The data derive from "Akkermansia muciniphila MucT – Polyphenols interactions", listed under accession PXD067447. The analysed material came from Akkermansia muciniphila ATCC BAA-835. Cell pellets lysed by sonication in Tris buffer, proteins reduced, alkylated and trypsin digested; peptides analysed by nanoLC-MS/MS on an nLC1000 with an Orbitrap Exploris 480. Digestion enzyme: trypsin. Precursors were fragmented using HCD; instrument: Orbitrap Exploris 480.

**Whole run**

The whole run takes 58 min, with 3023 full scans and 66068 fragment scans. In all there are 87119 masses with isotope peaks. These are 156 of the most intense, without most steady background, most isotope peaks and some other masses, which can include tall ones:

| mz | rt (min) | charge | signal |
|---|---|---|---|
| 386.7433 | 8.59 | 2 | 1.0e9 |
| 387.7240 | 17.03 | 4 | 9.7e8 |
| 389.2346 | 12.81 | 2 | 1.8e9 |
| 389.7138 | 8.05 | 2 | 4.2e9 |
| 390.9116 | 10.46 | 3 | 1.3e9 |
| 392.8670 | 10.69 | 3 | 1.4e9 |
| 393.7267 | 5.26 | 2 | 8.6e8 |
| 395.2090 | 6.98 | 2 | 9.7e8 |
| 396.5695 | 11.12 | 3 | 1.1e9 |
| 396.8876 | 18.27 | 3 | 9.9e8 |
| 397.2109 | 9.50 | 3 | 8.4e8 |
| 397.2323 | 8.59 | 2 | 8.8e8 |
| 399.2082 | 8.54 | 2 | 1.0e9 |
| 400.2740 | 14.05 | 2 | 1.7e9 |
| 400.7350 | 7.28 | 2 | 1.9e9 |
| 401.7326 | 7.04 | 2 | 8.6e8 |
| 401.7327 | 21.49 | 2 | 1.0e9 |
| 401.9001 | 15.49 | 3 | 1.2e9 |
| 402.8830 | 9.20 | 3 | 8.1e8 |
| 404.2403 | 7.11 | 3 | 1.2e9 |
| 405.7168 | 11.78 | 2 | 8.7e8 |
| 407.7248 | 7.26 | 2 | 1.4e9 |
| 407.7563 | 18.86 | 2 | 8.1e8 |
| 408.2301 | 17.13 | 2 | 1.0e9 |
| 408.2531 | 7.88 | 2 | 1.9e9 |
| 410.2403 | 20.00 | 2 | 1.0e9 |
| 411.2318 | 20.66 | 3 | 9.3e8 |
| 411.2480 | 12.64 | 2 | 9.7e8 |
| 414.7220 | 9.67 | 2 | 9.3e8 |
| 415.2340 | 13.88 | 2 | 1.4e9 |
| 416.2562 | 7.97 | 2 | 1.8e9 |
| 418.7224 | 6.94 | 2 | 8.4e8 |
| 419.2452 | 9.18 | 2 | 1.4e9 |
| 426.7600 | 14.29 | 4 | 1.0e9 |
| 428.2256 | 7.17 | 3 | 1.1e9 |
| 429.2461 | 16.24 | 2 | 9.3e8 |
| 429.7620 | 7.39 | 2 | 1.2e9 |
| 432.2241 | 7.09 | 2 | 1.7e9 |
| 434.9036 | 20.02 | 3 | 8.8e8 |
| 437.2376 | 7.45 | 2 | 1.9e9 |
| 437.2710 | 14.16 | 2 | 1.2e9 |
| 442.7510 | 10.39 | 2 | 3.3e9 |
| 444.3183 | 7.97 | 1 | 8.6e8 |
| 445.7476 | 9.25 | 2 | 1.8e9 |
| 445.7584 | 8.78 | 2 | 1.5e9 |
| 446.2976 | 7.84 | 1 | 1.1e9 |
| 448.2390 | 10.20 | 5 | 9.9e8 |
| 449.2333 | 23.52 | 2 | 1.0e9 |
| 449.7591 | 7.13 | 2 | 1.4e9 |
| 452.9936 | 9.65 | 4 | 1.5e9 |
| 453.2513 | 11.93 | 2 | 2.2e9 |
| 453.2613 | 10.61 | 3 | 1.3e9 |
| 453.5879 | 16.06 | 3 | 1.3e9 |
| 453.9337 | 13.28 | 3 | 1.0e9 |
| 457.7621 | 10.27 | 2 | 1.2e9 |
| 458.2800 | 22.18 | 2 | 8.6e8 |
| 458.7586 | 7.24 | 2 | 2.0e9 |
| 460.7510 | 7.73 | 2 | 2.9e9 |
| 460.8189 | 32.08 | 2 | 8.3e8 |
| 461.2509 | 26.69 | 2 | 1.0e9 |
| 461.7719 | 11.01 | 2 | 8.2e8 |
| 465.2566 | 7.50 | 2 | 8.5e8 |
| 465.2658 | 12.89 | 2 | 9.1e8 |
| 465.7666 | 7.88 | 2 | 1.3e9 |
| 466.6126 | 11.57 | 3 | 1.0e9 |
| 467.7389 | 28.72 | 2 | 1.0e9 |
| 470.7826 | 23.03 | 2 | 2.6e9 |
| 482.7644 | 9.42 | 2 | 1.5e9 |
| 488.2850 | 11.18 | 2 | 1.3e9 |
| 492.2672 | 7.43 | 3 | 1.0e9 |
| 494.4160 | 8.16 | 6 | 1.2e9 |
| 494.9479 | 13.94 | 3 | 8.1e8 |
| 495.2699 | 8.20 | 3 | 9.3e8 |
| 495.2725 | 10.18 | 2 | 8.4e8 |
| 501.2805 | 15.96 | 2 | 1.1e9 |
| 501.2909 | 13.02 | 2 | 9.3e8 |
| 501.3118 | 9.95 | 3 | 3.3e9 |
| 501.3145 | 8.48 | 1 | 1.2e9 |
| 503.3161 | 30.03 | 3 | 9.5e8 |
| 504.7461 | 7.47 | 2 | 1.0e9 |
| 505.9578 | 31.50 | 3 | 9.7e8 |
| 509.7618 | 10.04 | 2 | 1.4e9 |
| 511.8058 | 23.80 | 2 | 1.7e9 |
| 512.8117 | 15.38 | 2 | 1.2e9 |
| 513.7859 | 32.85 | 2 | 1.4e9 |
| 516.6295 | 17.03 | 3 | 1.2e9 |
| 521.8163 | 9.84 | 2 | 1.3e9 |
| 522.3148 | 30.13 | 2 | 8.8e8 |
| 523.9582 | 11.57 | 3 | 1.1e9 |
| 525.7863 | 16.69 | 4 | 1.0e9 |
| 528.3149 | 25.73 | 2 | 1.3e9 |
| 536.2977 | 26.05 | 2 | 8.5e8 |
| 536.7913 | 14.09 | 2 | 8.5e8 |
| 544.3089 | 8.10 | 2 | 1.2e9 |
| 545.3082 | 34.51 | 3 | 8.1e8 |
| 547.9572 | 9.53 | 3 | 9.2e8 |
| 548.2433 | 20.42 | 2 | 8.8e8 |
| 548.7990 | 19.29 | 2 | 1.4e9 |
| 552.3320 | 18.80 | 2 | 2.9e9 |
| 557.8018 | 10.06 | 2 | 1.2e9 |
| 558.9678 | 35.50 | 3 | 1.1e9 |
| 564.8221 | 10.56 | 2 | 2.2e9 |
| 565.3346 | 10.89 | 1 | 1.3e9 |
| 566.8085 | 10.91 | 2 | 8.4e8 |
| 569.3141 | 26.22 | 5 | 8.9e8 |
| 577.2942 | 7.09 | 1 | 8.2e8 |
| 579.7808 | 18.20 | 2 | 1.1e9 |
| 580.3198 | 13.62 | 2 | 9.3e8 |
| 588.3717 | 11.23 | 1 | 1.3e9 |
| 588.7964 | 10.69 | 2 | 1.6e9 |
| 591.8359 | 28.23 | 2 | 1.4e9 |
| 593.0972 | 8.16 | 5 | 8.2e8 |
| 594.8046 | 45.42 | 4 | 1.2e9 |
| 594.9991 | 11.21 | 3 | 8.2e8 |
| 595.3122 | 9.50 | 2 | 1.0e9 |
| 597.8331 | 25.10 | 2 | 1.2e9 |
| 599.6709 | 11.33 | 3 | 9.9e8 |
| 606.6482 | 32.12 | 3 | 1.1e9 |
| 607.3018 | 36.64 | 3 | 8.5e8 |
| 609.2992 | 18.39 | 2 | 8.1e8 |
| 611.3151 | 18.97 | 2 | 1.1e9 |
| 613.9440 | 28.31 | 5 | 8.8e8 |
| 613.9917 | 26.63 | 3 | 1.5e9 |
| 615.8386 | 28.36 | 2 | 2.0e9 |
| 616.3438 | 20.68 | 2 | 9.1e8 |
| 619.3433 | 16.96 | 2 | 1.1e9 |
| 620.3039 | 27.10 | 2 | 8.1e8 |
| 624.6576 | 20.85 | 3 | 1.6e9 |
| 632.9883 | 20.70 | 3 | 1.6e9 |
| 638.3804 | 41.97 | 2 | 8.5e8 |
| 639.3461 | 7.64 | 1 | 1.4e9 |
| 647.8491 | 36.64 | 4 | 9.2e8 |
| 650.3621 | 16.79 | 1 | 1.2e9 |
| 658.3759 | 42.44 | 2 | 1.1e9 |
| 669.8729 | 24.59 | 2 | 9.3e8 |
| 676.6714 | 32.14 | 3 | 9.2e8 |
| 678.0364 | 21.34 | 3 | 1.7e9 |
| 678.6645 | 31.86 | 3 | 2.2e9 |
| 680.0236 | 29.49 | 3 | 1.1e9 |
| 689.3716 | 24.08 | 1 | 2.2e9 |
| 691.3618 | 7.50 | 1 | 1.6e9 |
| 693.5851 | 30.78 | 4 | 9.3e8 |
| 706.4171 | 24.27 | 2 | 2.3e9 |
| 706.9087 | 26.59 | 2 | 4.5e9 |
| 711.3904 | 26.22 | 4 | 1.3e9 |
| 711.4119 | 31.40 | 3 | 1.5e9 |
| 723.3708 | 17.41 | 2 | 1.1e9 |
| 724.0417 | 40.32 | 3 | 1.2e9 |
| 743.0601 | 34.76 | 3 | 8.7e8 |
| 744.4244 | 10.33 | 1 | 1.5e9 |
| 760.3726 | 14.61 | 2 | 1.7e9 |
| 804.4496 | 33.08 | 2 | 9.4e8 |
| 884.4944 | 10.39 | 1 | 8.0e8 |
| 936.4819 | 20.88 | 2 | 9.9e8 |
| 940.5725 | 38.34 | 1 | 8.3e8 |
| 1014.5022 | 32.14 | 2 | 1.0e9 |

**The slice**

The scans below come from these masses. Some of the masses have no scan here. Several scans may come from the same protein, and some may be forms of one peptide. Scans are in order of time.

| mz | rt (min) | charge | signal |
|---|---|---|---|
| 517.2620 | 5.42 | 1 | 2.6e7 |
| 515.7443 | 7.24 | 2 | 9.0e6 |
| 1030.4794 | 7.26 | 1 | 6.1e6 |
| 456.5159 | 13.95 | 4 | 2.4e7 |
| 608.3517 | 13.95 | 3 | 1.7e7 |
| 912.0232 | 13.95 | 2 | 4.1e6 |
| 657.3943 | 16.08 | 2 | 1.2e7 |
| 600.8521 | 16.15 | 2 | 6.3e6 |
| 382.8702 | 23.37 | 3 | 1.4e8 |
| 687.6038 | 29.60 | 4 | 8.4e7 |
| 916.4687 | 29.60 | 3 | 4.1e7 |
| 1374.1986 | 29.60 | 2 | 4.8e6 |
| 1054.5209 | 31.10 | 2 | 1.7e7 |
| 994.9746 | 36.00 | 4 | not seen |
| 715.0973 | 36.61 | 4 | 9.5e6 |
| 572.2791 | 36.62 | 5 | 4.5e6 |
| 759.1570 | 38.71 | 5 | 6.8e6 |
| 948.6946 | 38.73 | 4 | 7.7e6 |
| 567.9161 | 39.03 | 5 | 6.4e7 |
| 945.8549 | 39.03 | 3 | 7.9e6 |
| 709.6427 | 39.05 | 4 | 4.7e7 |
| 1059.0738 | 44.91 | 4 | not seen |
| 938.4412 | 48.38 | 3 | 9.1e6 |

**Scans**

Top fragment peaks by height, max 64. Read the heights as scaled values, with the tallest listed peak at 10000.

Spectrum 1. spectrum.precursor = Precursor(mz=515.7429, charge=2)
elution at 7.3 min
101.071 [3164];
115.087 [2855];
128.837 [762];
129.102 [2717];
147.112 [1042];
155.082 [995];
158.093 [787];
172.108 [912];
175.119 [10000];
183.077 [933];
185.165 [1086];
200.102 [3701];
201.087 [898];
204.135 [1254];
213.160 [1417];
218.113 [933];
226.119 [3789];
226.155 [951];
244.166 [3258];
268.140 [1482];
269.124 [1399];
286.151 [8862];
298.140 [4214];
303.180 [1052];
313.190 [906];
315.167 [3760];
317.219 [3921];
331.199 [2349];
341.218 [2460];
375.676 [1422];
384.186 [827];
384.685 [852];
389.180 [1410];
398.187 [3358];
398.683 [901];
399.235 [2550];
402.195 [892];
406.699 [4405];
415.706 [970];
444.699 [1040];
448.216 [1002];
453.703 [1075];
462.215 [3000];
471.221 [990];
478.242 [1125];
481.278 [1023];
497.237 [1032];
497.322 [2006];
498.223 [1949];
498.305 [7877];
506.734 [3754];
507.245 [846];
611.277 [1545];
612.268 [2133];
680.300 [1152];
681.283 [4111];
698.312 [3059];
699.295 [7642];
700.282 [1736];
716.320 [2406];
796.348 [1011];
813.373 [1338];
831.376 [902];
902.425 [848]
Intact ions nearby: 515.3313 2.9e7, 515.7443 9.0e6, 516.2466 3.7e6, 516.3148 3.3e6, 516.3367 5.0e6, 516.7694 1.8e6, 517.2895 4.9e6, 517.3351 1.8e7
Fragment assignments: 218.113: y2, 315.167: y3, 402.195: y4, 831.376: y8, 902.425: y9, 200.102: b2, 716.320: b7, 813.373: b8, 471.221: b9++, 201.087: y2-NH3, 298.140: y3-NH3, 384.186: y4-H2O, 183.077: b2-NH3, 497.237: b5-NH3, 611.277: b6-H2O, 612.268: b6-NH3, 698.312: b7-H2O, 699.295: b7-NH3, 796.348: b8-NH3, 398.187: b8-H2O++, 398.683: b8-NH3++, 462.215: b9-H2O++, 101.071: a1, 172.108: a2, 506.734: p-H2O++
Peptide matches:
1) QADKADSPQA (firm)
From: Peptidase M16 domain protein (Amuc_0576, B2UPD6)

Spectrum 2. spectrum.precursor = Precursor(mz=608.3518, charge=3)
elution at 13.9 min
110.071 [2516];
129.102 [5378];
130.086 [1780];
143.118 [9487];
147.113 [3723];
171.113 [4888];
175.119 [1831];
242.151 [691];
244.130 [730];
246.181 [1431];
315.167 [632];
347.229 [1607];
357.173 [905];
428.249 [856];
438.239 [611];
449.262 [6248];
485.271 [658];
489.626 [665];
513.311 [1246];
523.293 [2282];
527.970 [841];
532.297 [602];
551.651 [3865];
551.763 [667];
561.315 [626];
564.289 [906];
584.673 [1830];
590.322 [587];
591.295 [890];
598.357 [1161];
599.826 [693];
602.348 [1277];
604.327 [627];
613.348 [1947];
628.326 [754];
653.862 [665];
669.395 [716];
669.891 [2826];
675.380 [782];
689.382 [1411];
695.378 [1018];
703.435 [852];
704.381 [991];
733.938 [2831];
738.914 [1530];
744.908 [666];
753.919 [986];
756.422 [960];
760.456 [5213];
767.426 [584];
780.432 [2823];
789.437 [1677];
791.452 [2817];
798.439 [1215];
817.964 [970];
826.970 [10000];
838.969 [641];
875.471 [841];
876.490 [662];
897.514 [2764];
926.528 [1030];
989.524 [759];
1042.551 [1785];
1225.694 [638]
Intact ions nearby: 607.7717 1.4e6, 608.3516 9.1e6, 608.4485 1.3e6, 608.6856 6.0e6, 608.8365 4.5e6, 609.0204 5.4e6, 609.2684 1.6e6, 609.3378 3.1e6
Fragment assignments: 147.113: y1, 246.181: y2, 347.229: y3, 703.435: y7, 760.456: y8, 897.514: y9, 449.262: y9++, 513.311: y10++, 1225.694: y12, 613.348: y12++, 669.891: y13++, 733.938: y14++, 791.452: y15++, 527.970: y15+++, 826.970: y16++, 551.651: y16+++, 584.673: y17+++, 171.113: b2, 242.151: b3, 357.173: b4, 485.271: b5, 598.357: b6, 669.395: b7, 798.439: b8, 926.528: b9, 532.297: b10++, 689.382: b14++, 738.914: b15++, 789.437: b16++, 838.969: b17++, 129.102: y1-H2O, 130.086: y1-NH3, 817.964: y16-H2O++, 780.432: b8-H2O, 523.293: b10-H2O++, 143.118: a2, 602.348: p-H2O+++, 244.130: int. DK, 315.167: int. ADK, 428.249: int. ADKL, 110.071: immonium H
Peptide matches:
1) AVADKLAEKHGGSIVTVK (firm)
From: Peptidase M16 domain protein (Amuc_0576, B2UPD6)

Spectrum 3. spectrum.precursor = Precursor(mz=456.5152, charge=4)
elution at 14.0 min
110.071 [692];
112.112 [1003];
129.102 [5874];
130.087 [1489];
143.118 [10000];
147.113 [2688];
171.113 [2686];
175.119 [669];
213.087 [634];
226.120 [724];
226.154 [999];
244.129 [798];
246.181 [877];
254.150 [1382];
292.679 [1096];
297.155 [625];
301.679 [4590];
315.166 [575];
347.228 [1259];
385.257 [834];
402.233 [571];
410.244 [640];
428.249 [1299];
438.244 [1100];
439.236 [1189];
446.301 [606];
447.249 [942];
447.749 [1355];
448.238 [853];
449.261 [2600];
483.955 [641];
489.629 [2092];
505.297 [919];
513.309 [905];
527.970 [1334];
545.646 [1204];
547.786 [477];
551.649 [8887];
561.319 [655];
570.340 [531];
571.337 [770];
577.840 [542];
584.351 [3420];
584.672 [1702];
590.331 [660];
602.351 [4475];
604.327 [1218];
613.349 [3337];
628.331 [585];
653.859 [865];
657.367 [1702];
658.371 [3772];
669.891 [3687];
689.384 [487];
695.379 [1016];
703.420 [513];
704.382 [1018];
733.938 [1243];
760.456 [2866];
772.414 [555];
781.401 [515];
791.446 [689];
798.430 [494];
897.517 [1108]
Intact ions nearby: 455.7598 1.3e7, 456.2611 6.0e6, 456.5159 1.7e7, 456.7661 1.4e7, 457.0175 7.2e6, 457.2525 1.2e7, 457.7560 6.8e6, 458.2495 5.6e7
The same neutral mass as scan 2, in a different charge state and at about the same time. The peaks in common include scan 2's y10++, y12++, y13++, y14++, y15++, y15+++, y16+++ and y17+++.
Fragment assignments: 147.113: y1, 246.181: y2, 347.228: y3, 446.301: y4, 760.456: y8, 897.517: y9, 449.261: y9++, 513.309: y10++, 613.349: y12++, 669.891: y13++, 733.938: y14++, 489.629: y14+++, 791.446: y15++, 527.970: y15+++, 551.649: y16+++, 584.672: y17+++, 171.113: b2, 798.430: b8, 689.384: b14++, 129.102: y1-H2O, 130.087: y1-NH3, 143.118: a2, 244.129: int. DK, 315.166: int. ADK, 428.249: int. ADKL, 110.071: immonium H
Peptide matches:
1) AVADKLAEKHGGSIVTVK (firm)
From: Peptidase M16 domain protein (Amuc_0576, B2UPD6)

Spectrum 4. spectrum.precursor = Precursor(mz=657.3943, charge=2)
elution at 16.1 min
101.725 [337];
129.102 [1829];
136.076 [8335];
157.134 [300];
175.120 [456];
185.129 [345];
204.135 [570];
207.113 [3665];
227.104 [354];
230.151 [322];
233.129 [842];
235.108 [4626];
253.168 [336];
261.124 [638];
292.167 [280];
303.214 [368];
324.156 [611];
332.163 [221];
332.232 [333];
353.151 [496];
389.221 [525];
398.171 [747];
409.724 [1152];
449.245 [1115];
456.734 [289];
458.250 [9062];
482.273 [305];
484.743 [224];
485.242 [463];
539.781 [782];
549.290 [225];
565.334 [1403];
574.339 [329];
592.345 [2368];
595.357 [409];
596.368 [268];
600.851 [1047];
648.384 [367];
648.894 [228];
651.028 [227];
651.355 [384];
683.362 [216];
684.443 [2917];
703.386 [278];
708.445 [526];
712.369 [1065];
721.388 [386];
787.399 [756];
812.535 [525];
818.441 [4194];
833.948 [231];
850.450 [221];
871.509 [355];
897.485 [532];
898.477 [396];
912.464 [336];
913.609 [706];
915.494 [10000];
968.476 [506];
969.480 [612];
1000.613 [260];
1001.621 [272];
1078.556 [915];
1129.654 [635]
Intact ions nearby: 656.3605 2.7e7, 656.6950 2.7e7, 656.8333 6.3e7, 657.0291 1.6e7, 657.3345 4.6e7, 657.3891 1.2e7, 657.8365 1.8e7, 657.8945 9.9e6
Fragment assignments: 175.120: y1, 684.443: y6, 812.535: y7, 1129.654: y10, 565.334: y10++, 600.851: y11++, 185.129: b2, 592.345: y11-NH3++, 157.134: a2, 648.384: p-H2O++
Peptide matches:
1) IASETKPLVISR (good)
From: Peptidase M16 domain protein (Amuc_0576, B2UPD6)
Probably co-isolated: AYYPPEPYKGK [z=2] - 204.135: y2, 235.108: b2, 332.232: y3, 398.171: b3, 721.388: y6, 818.441: y7, 915.494: y8, 1078.556: y9

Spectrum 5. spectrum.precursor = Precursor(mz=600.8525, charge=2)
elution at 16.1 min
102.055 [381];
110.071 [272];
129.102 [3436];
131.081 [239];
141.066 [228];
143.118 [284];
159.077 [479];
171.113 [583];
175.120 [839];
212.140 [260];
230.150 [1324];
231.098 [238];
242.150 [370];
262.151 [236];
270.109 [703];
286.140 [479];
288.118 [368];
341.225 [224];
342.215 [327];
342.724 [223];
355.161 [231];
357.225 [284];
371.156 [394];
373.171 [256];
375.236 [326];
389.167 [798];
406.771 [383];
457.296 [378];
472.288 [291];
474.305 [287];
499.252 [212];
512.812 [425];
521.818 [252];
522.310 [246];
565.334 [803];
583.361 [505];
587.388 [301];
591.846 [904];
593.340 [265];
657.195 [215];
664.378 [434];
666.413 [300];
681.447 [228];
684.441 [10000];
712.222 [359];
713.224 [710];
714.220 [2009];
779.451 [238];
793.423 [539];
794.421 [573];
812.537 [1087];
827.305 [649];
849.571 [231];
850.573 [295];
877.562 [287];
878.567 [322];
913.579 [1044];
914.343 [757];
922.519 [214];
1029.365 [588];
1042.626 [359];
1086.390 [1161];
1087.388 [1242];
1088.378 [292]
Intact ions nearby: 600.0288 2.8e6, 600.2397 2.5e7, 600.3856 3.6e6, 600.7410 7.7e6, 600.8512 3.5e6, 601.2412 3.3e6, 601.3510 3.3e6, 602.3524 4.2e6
Against scan 4, this peptide measures about 113.08 Da lighter. The peaks in common include scan 4's y1, y6, y7 and y10++.
Fragment assignments: 175.120: y1, 262.151: y2, 375.236: y3, 474.305: y4, 587.388: y5, 684.441: y6, 342.724: y6++, 812.537: y7, 406.771: y7++, 913.579: y8, 457.296: y8++, 1042.626: y9, 521.818: y9++, 565.334: y10++, 159.077: b2, 288.118: b3, 389.167: b4, 357.225: y3-H2O, 512.812: y9-H2O++, 141.066: b2-H2O, 270.109: b3-H2O, 371.156: b4-H2O, 499.252: b5-H2O, 922.519: b9-NH3, 131.081: a2, 591.846: p-H2O++, 212.140: int. TK-H2O, 230.150: int. TK, 231.098: int. ET, 102.055: immonium E
Peptide matches:
1) ASETKPLVISR (firm)
From: Peptidase M16 domain protein (Amuc_0576, B2UPD6)

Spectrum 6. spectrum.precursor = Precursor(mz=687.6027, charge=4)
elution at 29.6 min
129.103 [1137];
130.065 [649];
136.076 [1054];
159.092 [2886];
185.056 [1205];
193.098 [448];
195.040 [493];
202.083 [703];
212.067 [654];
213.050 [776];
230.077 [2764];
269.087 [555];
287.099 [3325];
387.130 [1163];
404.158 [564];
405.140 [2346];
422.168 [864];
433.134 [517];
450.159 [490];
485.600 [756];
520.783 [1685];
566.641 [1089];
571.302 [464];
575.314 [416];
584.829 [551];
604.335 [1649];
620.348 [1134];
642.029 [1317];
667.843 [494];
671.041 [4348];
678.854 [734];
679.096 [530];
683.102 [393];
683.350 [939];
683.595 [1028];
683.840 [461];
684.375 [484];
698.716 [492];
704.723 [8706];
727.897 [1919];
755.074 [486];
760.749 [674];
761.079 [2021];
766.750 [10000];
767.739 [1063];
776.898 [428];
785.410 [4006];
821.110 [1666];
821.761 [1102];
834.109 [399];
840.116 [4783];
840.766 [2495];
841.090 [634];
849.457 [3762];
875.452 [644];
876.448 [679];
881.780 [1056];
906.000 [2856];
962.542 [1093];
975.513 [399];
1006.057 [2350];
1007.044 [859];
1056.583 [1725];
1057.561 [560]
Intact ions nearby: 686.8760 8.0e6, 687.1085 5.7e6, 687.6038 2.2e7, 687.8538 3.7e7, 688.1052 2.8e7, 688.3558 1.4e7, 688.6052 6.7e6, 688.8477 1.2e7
Fragment assignments: 520.783: y8++, 584.829: y9++, 620.348: y10++, 684.375: y11++, 727.897: y12++, 485.600: y12+++, 785.410: y13++, 849.457: y14++, 566.641: y14+++, 906.000: y15++, 604.335: y15+++, 962.542: y16++, 642.029: y16+++, 1006.057: y17++, 671.041: y17+++, 1056.583: y18++, 704.723: y18+++, 766.750: y19+++, 821.110: y20+++, 840.116: y21+++, 230.077: b2, 287.099: b3, 450.159: b4, 776.898: y13-NH3++, 212.067: b2-H2O, 213.050: b2-NH3, 269.087: b3-H2O, 433.134: b4-NH3, 202.083: a2, 422.168: a4, 683.102: p-H2O++++, 683.350: p-NH3++++, 136.076: immonium Y, 159.092: immonium W, 683.595: p-NH3++++ isotope, 683.840: p-NH3++++ 2nd isotope
Peptide matches:
1) DNGYWTSLLKDSQAKPERLNQQR (firm)
From: Peptidase M16 domain protein (Amuc_0576, B2UPD6)

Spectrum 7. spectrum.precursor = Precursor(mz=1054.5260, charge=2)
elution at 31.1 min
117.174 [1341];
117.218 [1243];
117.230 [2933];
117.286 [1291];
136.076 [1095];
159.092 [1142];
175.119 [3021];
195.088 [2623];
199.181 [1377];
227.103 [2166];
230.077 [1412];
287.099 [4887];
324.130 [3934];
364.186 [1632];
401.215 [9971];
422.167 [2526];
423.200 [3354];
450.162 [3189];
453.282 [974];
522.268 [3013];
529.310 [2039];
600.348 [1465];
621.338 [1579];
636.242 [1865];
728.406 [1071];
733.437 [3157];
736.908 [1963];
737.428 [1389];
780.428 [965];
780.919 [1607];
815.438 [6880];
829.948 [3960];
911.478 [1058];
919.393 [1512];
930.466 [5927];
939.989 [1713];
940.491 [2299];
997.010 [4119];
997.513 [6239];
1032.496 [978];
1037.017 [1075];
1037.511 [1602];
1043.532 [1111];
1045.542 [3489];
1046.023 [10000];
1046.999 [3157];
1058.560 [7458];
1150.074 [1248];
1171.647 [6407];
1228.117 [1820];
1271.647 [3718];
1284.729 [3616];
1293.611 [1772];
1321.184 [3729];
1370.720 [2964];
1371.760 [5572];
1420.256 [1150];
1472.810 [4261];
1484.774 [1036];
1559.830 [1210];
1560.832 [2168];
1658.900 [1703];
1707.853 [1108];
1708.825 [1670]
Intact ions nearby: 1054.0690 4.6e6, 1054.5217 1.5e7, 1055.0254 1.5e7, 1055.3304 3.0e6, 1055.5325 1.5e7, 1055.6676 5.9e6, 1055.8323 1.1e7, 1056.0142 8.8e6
Compared with scan 6, this peptide measures about 639.34 Da lighter. The peaks in common include scan 6's b2, b3 and b4. Moved by the same mass, divided by the ion's charge: scan 6's y18++ to 736.908 (y13++ here).
Fragment assignments: 175.119: y1, 401.215: y3, 529.310: y4, 600.348: y5, 728.406: y6, 815.438: y7, 930.466: y8, 1058.560: y9, 1171.647: y10, 1284.729: y11, 1371.760: y12, 1472.810: y13, 736.908: y13++, 1658.900: y14, 829.948: y14++, 911.478: y15++, 939.989: y16++, 997.010: y17++, 230.077: b2, 287.099: b3, 450.162: b4, 636.242: b5, 1293.611: b11, 919.393: b8-H2O, 422.167: a4, 227.103: int. PE, 136.076: immonium Y, 159.092: immonium W, 940.491: y16++ isotope, 997.513: y17++ isotope
Peptide matches:
1) DNGYWTSLLKDSQAKPER (firm)
From: Peptidase M16 domain protein (Amuc_0576, B2UPD6)

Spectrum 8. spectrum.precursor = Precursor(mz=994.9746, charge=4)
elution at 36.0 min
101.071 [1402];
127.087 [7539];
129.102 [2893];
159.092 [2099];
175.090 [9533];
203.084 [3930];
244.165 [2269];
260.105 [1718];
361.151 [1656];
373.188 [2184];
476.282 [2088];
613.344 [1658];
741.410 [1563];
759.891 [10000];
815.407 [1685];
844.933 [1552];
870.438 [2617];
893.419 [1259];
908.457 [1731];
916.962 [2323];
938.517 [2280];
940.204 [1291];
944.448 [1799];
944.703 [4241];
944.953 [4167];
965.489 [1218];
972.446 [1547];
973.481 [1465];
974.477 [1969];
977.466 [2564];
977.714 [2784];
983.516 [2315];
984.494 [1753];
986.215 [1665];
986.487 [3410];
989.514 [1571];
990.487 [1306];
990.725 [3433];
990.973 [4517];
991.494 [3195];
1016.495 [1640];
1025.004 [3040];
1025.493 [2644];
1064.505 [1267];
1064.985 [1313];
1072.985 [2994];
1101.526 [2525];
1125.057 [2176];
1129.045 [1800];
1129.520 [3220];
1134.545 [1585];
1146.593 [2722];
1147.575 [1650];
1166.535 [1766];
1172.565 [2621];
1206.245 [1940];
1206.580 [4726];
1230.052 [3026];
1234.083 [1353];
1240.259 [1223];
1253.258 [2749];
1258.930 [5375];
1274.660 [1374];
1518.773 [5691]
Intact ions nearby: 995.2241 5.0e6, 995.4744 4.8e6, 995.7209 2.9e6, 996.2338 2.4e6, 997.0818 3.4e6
Fragment assignments: 476.282: y5, 613.344: y6, 741.410: y7, 870.438: y8, 983.516: y9, 1146.593: y10, 1274.660: y11, 1518.773: y13, 759.891: y13++, 916.962: y15++, 974.477: y16++, 1025.004: y17++, 1125.057: y19++, 1234.083: y21++, 1101.526: y28+++, 1134.545: y29+++, 1172.565: y30+++, 1206.245: y31+++, 1258.930: y33+++, 203.084: b2, 260.105: b3, 361.151: b4, 1072.985: b20++, 1230.052: b22++, 944.448: b25+++, 129.102: y1-H2O, 815.407: y14-NH3++, 908.457: y15-NH3++, 1016.495: y17-NH3++, 175.090: a2, 990.487: p-H2O++++, 990.725: p-NH3++++, 373.188: int. QPF, 101.071: immonium Q, 159.092: immonium W, 990.973: p-NH3++++ isotope, 1206.580: y31+++ isotope
Peptide matches:
1) AMGTTNVDSSRFKDSMSITDWQPFQYLEQHGSKGK (firm)
From: Peptidase M16 domain protein (Amuc_0576, B2UPD6)

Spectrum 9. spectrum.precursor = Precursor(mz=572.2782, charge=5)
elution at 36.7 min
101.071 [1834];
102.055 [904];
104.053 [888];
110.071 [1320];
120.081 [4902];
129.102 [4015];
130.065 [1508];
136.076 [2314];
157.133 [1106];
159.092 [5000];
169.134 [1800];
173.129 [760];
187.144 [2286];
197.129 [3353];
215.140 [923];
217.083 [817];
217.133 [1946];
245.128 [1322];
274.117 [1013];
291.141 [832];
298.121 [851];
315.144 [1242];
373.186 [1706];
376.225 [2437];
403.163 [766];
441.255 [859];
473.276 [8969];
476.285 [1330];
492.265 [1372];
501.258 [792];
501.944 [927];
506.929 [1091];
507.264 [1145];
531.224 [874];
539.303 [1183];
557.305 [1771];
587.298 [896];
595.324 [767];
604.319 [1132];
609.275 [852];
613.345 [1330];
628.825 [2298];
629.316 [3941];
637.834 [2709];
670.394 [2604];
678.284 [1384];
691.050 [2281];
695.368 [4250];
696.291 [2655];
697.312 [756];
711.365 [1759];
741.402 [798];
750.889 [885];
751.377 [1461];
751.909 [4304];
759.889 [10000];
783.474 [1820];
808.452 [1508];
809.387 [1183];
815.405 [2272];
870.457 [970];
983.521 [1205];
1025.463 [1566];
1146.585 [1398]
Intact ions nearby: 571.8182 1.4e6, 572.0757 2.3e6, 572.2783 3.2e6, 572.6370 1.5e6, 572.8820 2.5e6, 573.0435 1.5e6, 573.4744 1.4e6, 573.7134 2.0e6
Compared with scan 8, the neutral mass is about 1119.51 Da lighter. The peaks in common include that scan's y5, y6, y7, y8, y9, y10 and y13++.
Fragment assignments: 476.285: y5, 613.345: y6, 741.402: y7, 870.457: y8, 983.521: y9, 492.265: y9++, 1146.585: y10, 637.834: y11++, 711.365: y12++, 759.889: y13++, 506.929: y13+++, 609.275: b5, 809.387: b7, 1025.463: b9, 129.102: y1-H2O, 595.324: y6-H2O, 628.825: y11-H2O++, 629.316: y11-NH3++, 750.889: y13-H2O++, 751.377: y13-NH3++, 815.405: y14-NH3++, 373.186: b3-H2O, 678.284: b6-H2O, 187.144: int. IT-CO, 197.129: int. IT-H2O, 215.140: int. IT, 217.083: int. TD, 217.133: int. PF-CO, 245.128: int. PF, 315.144: int. WQ, 403.163: int. TDW, 531.224: int. TDWQ, 101.071: immonium Q, 102.055: immonium E, 104.053: immonium M, 110.071: immonium H, 120.081: immonium F, 136.076: immonium Y, 159.092: immonium W, 507.264: y13+++ isotope
Peptide matches:
1) FKDSMSITDWQPFQYLEQHGSKGK (firm)
From: Peptidase M16 domain protein (Amuc_0576, B2UPD6)

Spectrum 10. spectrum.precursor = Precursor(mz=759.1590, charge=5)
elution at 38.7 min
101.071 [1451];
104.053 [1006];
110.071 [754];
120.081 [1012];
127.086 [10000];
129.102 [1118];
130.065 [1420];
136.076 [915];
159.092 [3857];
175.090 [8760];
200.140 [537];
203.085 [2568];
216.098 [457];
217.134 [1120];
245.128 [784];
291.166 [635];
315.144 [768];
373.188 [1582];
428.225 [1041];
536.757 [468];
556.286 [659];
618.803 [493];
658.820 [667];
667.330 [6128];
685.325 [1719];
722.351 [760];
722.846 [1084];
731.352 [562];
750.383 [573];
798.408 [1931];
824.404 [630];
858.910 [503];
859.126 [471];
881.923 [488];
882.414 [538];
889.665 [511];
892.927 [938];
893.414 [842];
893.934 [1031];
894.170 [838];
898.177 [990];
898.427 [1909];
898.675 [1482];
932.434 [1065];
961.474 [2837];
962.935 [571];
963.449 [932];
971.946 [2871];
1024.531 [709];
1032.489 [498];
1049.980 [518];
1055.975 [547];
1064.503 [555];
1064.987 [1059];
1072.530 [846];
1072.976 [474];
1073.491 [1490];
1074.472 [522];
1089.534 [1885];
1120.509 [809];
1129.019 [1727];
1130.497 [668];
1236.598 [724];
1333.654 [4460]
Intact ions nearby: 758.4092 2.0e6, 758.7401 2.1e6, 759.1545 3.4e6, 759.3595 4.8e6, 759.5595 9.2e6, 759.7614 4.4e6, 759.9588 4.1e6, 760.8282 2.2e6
Relative to scan 8, this peptide measures about 185.11 Da lighter. Shared peaks include scan 8's b2 and b20++. Moved by the same mass: that scan's y5 to 291.166 (y3 here), y6 to 428.225 (y4 here), y7 to 556.286 (y5 here), y8 to 685.325 (y6 here), y9 to 798.408 (y7 here).
Fragment assignments: 291.166: y3, 428.225: y4, 556.286: y5, 685.325: y6, 798.408: y7, 961.474: y8, 1089.534: y9, 1236.598: y10, 618.803: y10++, 1333.654: y11, 667.330: y11++, 731.352: y12++, 824.404: y13++, 932.434: y15++, 1032.489: y17++, 203.085: b2, 1120.509: b11, 1072.976: b20++, 129.102: y1-H2O, 536.757: y9-NH3++, 658.820: y11-NH3++, 722.351: y12-H2O++, 722.846: y12-NH3++, 175.090: a2, 216.098: int. TN, 217.134: int. PF-CO, 245.128: int. PF, 315.144: int. WQ, 373.188: int. QPF, 101.071: immonium Q, 104.053: immonium M, 110.071: immonium H, 120.081: immonium F, 136.076: immonium Y, 159.092: immonium W
Peptide matches:
1) AMGTTNVDSSRFKDSMSITDWQPFQYLEQHGSK (firm)
From: Peptidase M16 domain protein (Amuc_0576, B2UPD6)

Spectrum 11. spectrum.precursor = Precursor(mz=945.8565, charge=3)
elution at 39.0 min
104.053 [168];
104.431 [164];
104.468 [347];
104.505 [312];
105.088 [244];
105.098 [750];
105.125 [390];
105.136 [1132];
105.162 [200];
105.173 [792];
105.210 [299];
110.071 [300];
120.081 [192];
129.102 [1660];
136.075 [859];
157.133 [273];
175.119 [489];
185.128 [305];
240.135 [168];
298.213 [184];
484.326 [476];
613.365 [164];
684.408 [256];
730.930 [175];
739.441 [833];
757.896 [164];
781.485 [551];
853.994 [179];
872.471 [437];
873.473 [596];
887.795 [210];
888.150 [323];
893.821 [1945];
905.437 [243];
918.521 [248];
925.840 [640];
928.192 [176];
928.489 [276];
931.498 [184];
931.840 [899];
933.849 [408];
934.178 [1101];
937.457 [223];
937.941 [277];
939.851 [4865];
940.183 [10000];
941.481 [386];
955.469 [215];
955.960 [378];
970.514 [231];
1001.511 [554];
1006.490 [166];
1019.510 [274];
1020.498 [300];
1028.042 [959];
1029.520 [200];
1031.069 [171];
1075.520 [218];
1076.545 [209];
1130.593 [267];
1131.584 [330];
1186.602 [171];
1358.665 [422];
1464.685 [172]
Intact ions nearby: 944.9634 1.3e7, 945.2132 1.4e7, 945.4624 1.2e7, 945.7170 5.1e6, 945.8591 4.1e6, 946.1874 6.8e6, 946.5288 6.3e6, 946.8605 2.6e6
Fragment assignments: 175.119: y1, 781.485: y6, 739.441: y12++, 1031.069: y17++, 872.471: b8, 1001.511: b9, 1358.665: b12, 757.896: b13++, 970.514: b17++, 1028.042: b18++, 730.930: y12-NH3++, 1019.510: b18-NH3++, 939.851: p-H2O+++, 940.183: p-NH3+++, 104.053: immonium M, 110.071: immonium H, 120.081: immonium F
Peptide matches:
1) FMAVVARPEEIDRVLVNDLHRLSR (good)
From: Peptidase M16 domain protein (Amuc_0576, B2UPD6)
Probably co-isolated: ALLAEHQYTSAYDYLKTAEEGYEKEGMAEPLVR [z=4] - 185.128: b2, 298.213: b3, 484.326: y4, 613.365: y5, 684.408: y6

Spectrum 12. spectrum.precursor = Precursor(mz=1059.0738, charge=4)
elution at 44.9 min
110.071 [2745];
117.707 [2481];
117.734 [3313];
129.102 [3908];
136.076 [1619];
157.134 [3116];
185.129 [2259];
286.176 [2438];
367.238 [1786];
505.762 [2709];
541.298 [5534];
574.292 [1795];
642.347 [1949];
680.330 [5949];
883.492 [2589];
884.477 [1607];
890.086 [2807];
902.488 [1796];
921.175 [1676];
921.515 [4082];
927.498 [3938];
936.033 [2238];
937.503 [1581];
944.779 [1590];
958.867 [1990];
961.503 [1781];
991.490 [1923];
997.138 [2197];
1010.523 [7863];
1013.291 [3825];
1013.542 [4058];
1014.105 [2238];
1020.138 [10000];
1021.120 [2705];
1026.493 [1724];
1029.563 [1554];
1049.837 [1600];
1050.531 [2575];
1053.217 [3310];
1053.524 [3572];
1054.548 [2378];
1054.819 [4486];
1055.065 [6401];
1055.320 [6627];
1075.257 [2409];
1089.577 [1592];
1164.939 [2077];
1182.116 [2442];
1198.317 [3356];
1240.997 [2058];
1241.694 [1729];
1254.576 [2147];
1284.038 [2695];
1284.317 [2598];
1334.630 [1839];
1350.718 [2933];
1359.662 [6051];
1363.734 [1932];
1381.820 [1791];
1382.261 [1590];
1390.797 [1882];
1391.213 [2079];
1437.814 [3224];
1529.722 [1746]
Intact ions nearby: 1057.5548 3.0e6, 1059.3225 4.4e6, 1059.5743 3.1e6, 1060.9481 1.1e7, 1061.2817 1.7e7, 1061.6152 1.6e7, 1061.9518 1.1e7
Fragment assignments: 541.298: y5, 642.347: y6, 1010.523: y10, 505.762: y10++, 574.292: y11++, 1359.662: y13, 680.330: y13++, 1182.116: y22++, 185.129: b2, 286.176: b3, 936.033: b17++, 883.492: b24+++, 921.175: b25+++, 1437.814: b26++, 958.867: b26+++, 1029.563: b28+++, 1075.257: b29+++, 129.102: y1-H2O, 367.238: b4-H2O, 157.134: a2, 1054.819: p-NH3++++, 110.071: immonium H, 921.515: b25+++ isotope, 1055.065: p-NH3++++ isotope, 1055.320: p-NH3++++ 2nd isotope
Peptide matches:
1) AITVEEVNKLAKEIFGKGEHLNLNILPDHPAAETPPAEK (good)
From: Peptidase M16 domain protein (Amuc_0576, B2UPD6)

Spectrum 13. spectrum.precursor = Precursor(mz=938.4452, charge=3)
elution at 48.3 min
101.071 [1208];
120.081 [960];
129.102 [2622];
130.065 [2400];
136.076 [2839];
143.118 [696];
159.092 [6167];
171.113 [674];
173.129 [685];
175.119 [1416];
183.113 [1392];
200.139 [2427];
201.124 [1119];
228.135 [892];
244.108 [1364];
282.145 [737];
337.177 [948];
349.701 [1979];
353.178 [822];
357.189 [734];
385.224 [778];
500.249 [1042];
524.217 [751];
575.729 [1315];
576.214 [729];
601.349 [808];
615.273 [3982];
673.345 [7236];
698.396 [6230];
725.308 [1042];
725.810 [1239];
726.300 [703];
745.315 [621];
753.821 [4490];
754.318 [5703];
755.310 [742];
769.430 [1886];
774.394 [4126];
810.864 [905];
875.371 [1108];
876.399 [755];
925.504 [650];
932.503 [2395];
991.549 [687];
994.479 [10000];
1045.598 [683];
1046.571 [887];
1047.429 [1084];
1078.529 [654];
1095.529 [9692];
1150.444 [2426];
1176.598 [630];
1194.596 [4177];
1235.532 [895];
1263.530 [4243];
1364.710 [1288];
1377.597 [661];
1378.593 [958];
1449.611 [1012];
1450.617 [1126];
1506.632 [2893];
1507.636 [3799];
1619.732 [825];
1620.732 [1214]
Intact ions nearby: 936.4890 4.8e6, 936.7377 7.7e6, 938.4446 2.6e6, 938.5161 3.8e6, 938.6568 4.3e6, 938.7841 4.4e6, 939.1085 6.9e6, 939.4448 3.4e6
Fragment assignments: 175.119: y1, 673.345: y6, 337.177: y6++, 774.394: y7, 994.479: y9, 1095.529: y10, 1194.596: y11, 1364.710: y13, 385.224: b3, 500.249: b4, 615.273: b5, 1047.429: b9, 524.217: b9++, 1150.444: b10, 575.729: b10++, 1263.530: b11, 1449.611: b12, 725.308: b12++, 1506.632: b13, 753.821: b13++, 1619.732: b14, 745.315: b13-NH3++, 1235.532: a11, 143.118: int. GI-CO, 171.113: int. GI, 173.129: int. VT-CO, 183.113: int. VT-H2O, 201.124: int. VT, 244.108: int. WG, 101.071: immonium Q, 136.076: immonium Y, 159.092: immonium W, 725.810: b12++ isotope, 754.318: b13++ isotope, 1450.617: b12 isotope, 1507.636: b13 isotope, 1620.732: b14 isotope
Peptide matches:
1) RLDDDPYGDCIWGIVTGYTPQAAMR (firm)
From: Peptidase M16 domain protein (Amuc_0576, B2UPD6)

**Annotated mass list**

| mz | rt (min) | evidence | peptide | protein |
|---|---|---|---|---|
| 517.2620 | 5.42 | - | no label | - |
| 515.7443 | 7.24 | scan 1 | QADKADSPQA | Peptidase M16 domain protein (B2UPD6) |
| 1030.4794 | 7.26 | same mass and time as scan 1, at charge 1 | QADKADSPQA | Peptidase M16 domain protein (B2UPD6) |
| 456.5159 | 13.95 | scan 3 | AVADKLAEKHGGSIVTVK | Peptidase M16 domain protein (B2UPD6) |
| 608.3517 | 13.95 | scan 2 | AVADKLAEKHGGSIVTVK | Peptidase M16 domain protein (B2UPD6) |
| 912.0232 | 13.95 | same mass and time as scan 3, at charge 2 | AVADKLAEKHGGSIVTVK | Peptidase M16 domain protein (B2UPD6) |
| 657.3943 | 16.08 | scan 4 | IASETKPLVISR | Peptidase M16 domain protein (B2UPD6) |
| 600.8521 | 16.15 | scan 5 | ASETKPLVISR | Peptidase M16 domain protein (B2UPD6) |
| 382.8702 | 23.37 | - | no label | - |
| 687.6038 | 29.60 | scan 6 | DNGYWTSLLKDSQAKPERLNQQR | Peptidase M16 domain protein (B2UPD6) |
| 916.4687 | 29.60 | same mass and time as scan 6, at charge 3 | DNGYWTSLLKDSQAKPERLNQQR | Peptidase M16 domain protein (B2UPD6) |
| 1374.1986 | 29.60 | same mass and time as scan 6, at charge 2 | DNGYWTSLLKDSQAKPERLNQQR | Peptidase M16 domain protein (B2UPD6) |
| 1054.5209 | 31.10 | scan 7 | DNGYWTSLLKDSQAKPER | Peptidase M16 domain protein (B2UPD6) |
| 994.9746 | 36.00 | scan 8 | AMGTTNVDSSRFKDSMSITDWQPFQYLEQHGSKGK | Peptidase M16 domain protein (B2UPD6) |
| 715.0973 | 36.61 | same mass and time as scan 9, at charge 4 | FKDSMSITDWQPFQYLEQHGSKGK | Peptidase M16 domain protein (B2UPD6) |
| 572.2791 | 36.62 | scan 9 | FKDSMSITDWQPFQYLEQHGSKGK | Peptidase M16 domain protein (B2UPD6) |
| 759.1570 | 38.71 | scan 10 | AMGTTNVDSSRFKDSMSITDWQPFQYLEQHGSK | Peptidase M16 domain protein (B2UPD6) |
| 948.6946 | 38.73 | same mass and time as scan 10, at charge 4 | AMGTTNVDSSRFKDSMSITDWQPFQYLEQHGSK | Peptidase M16 domain protein (B2UPD6) |
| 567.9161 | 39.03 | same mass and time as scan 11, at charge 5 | FMAVVARPEEIDRVLVNDLHRLSR | Peptidase M16 domain protein (B2UPD6) |
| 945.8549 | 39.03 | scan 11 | FMAVVARPEEIDRVLVNDLHRLSR | Peptidase M16 domain protein (B2UPD6) |
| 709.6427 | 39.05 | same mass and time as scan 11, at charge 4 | FMAVVARPEEIDRVLVNDLHRLSR | Peptidase M16 domain protein (B2UPD6) |
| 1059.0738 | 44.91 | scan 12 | AITVEEVNKLAKEIFGKGEHLNLNILPDHPAAETPPAEK | Peptidase M16 domain protein (B2UPD6) |
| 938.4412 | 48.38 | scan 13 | RLDDDPYGDCIWGIVTGYTPQAAMR | Peptidase M16 domain protein (B2UPD6) |

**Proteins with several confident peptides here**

- Scans 1, 2, 3, 4, 5, 6, 7, 8, 9, 10, 11, 12 and 13: 12 peptides of Peptidase M16 domain protein (Amuc_0576, B2UPD6). These scans cover residues 853-875, 883-931, 973-990 and 1007-1102 of its 1442 residues.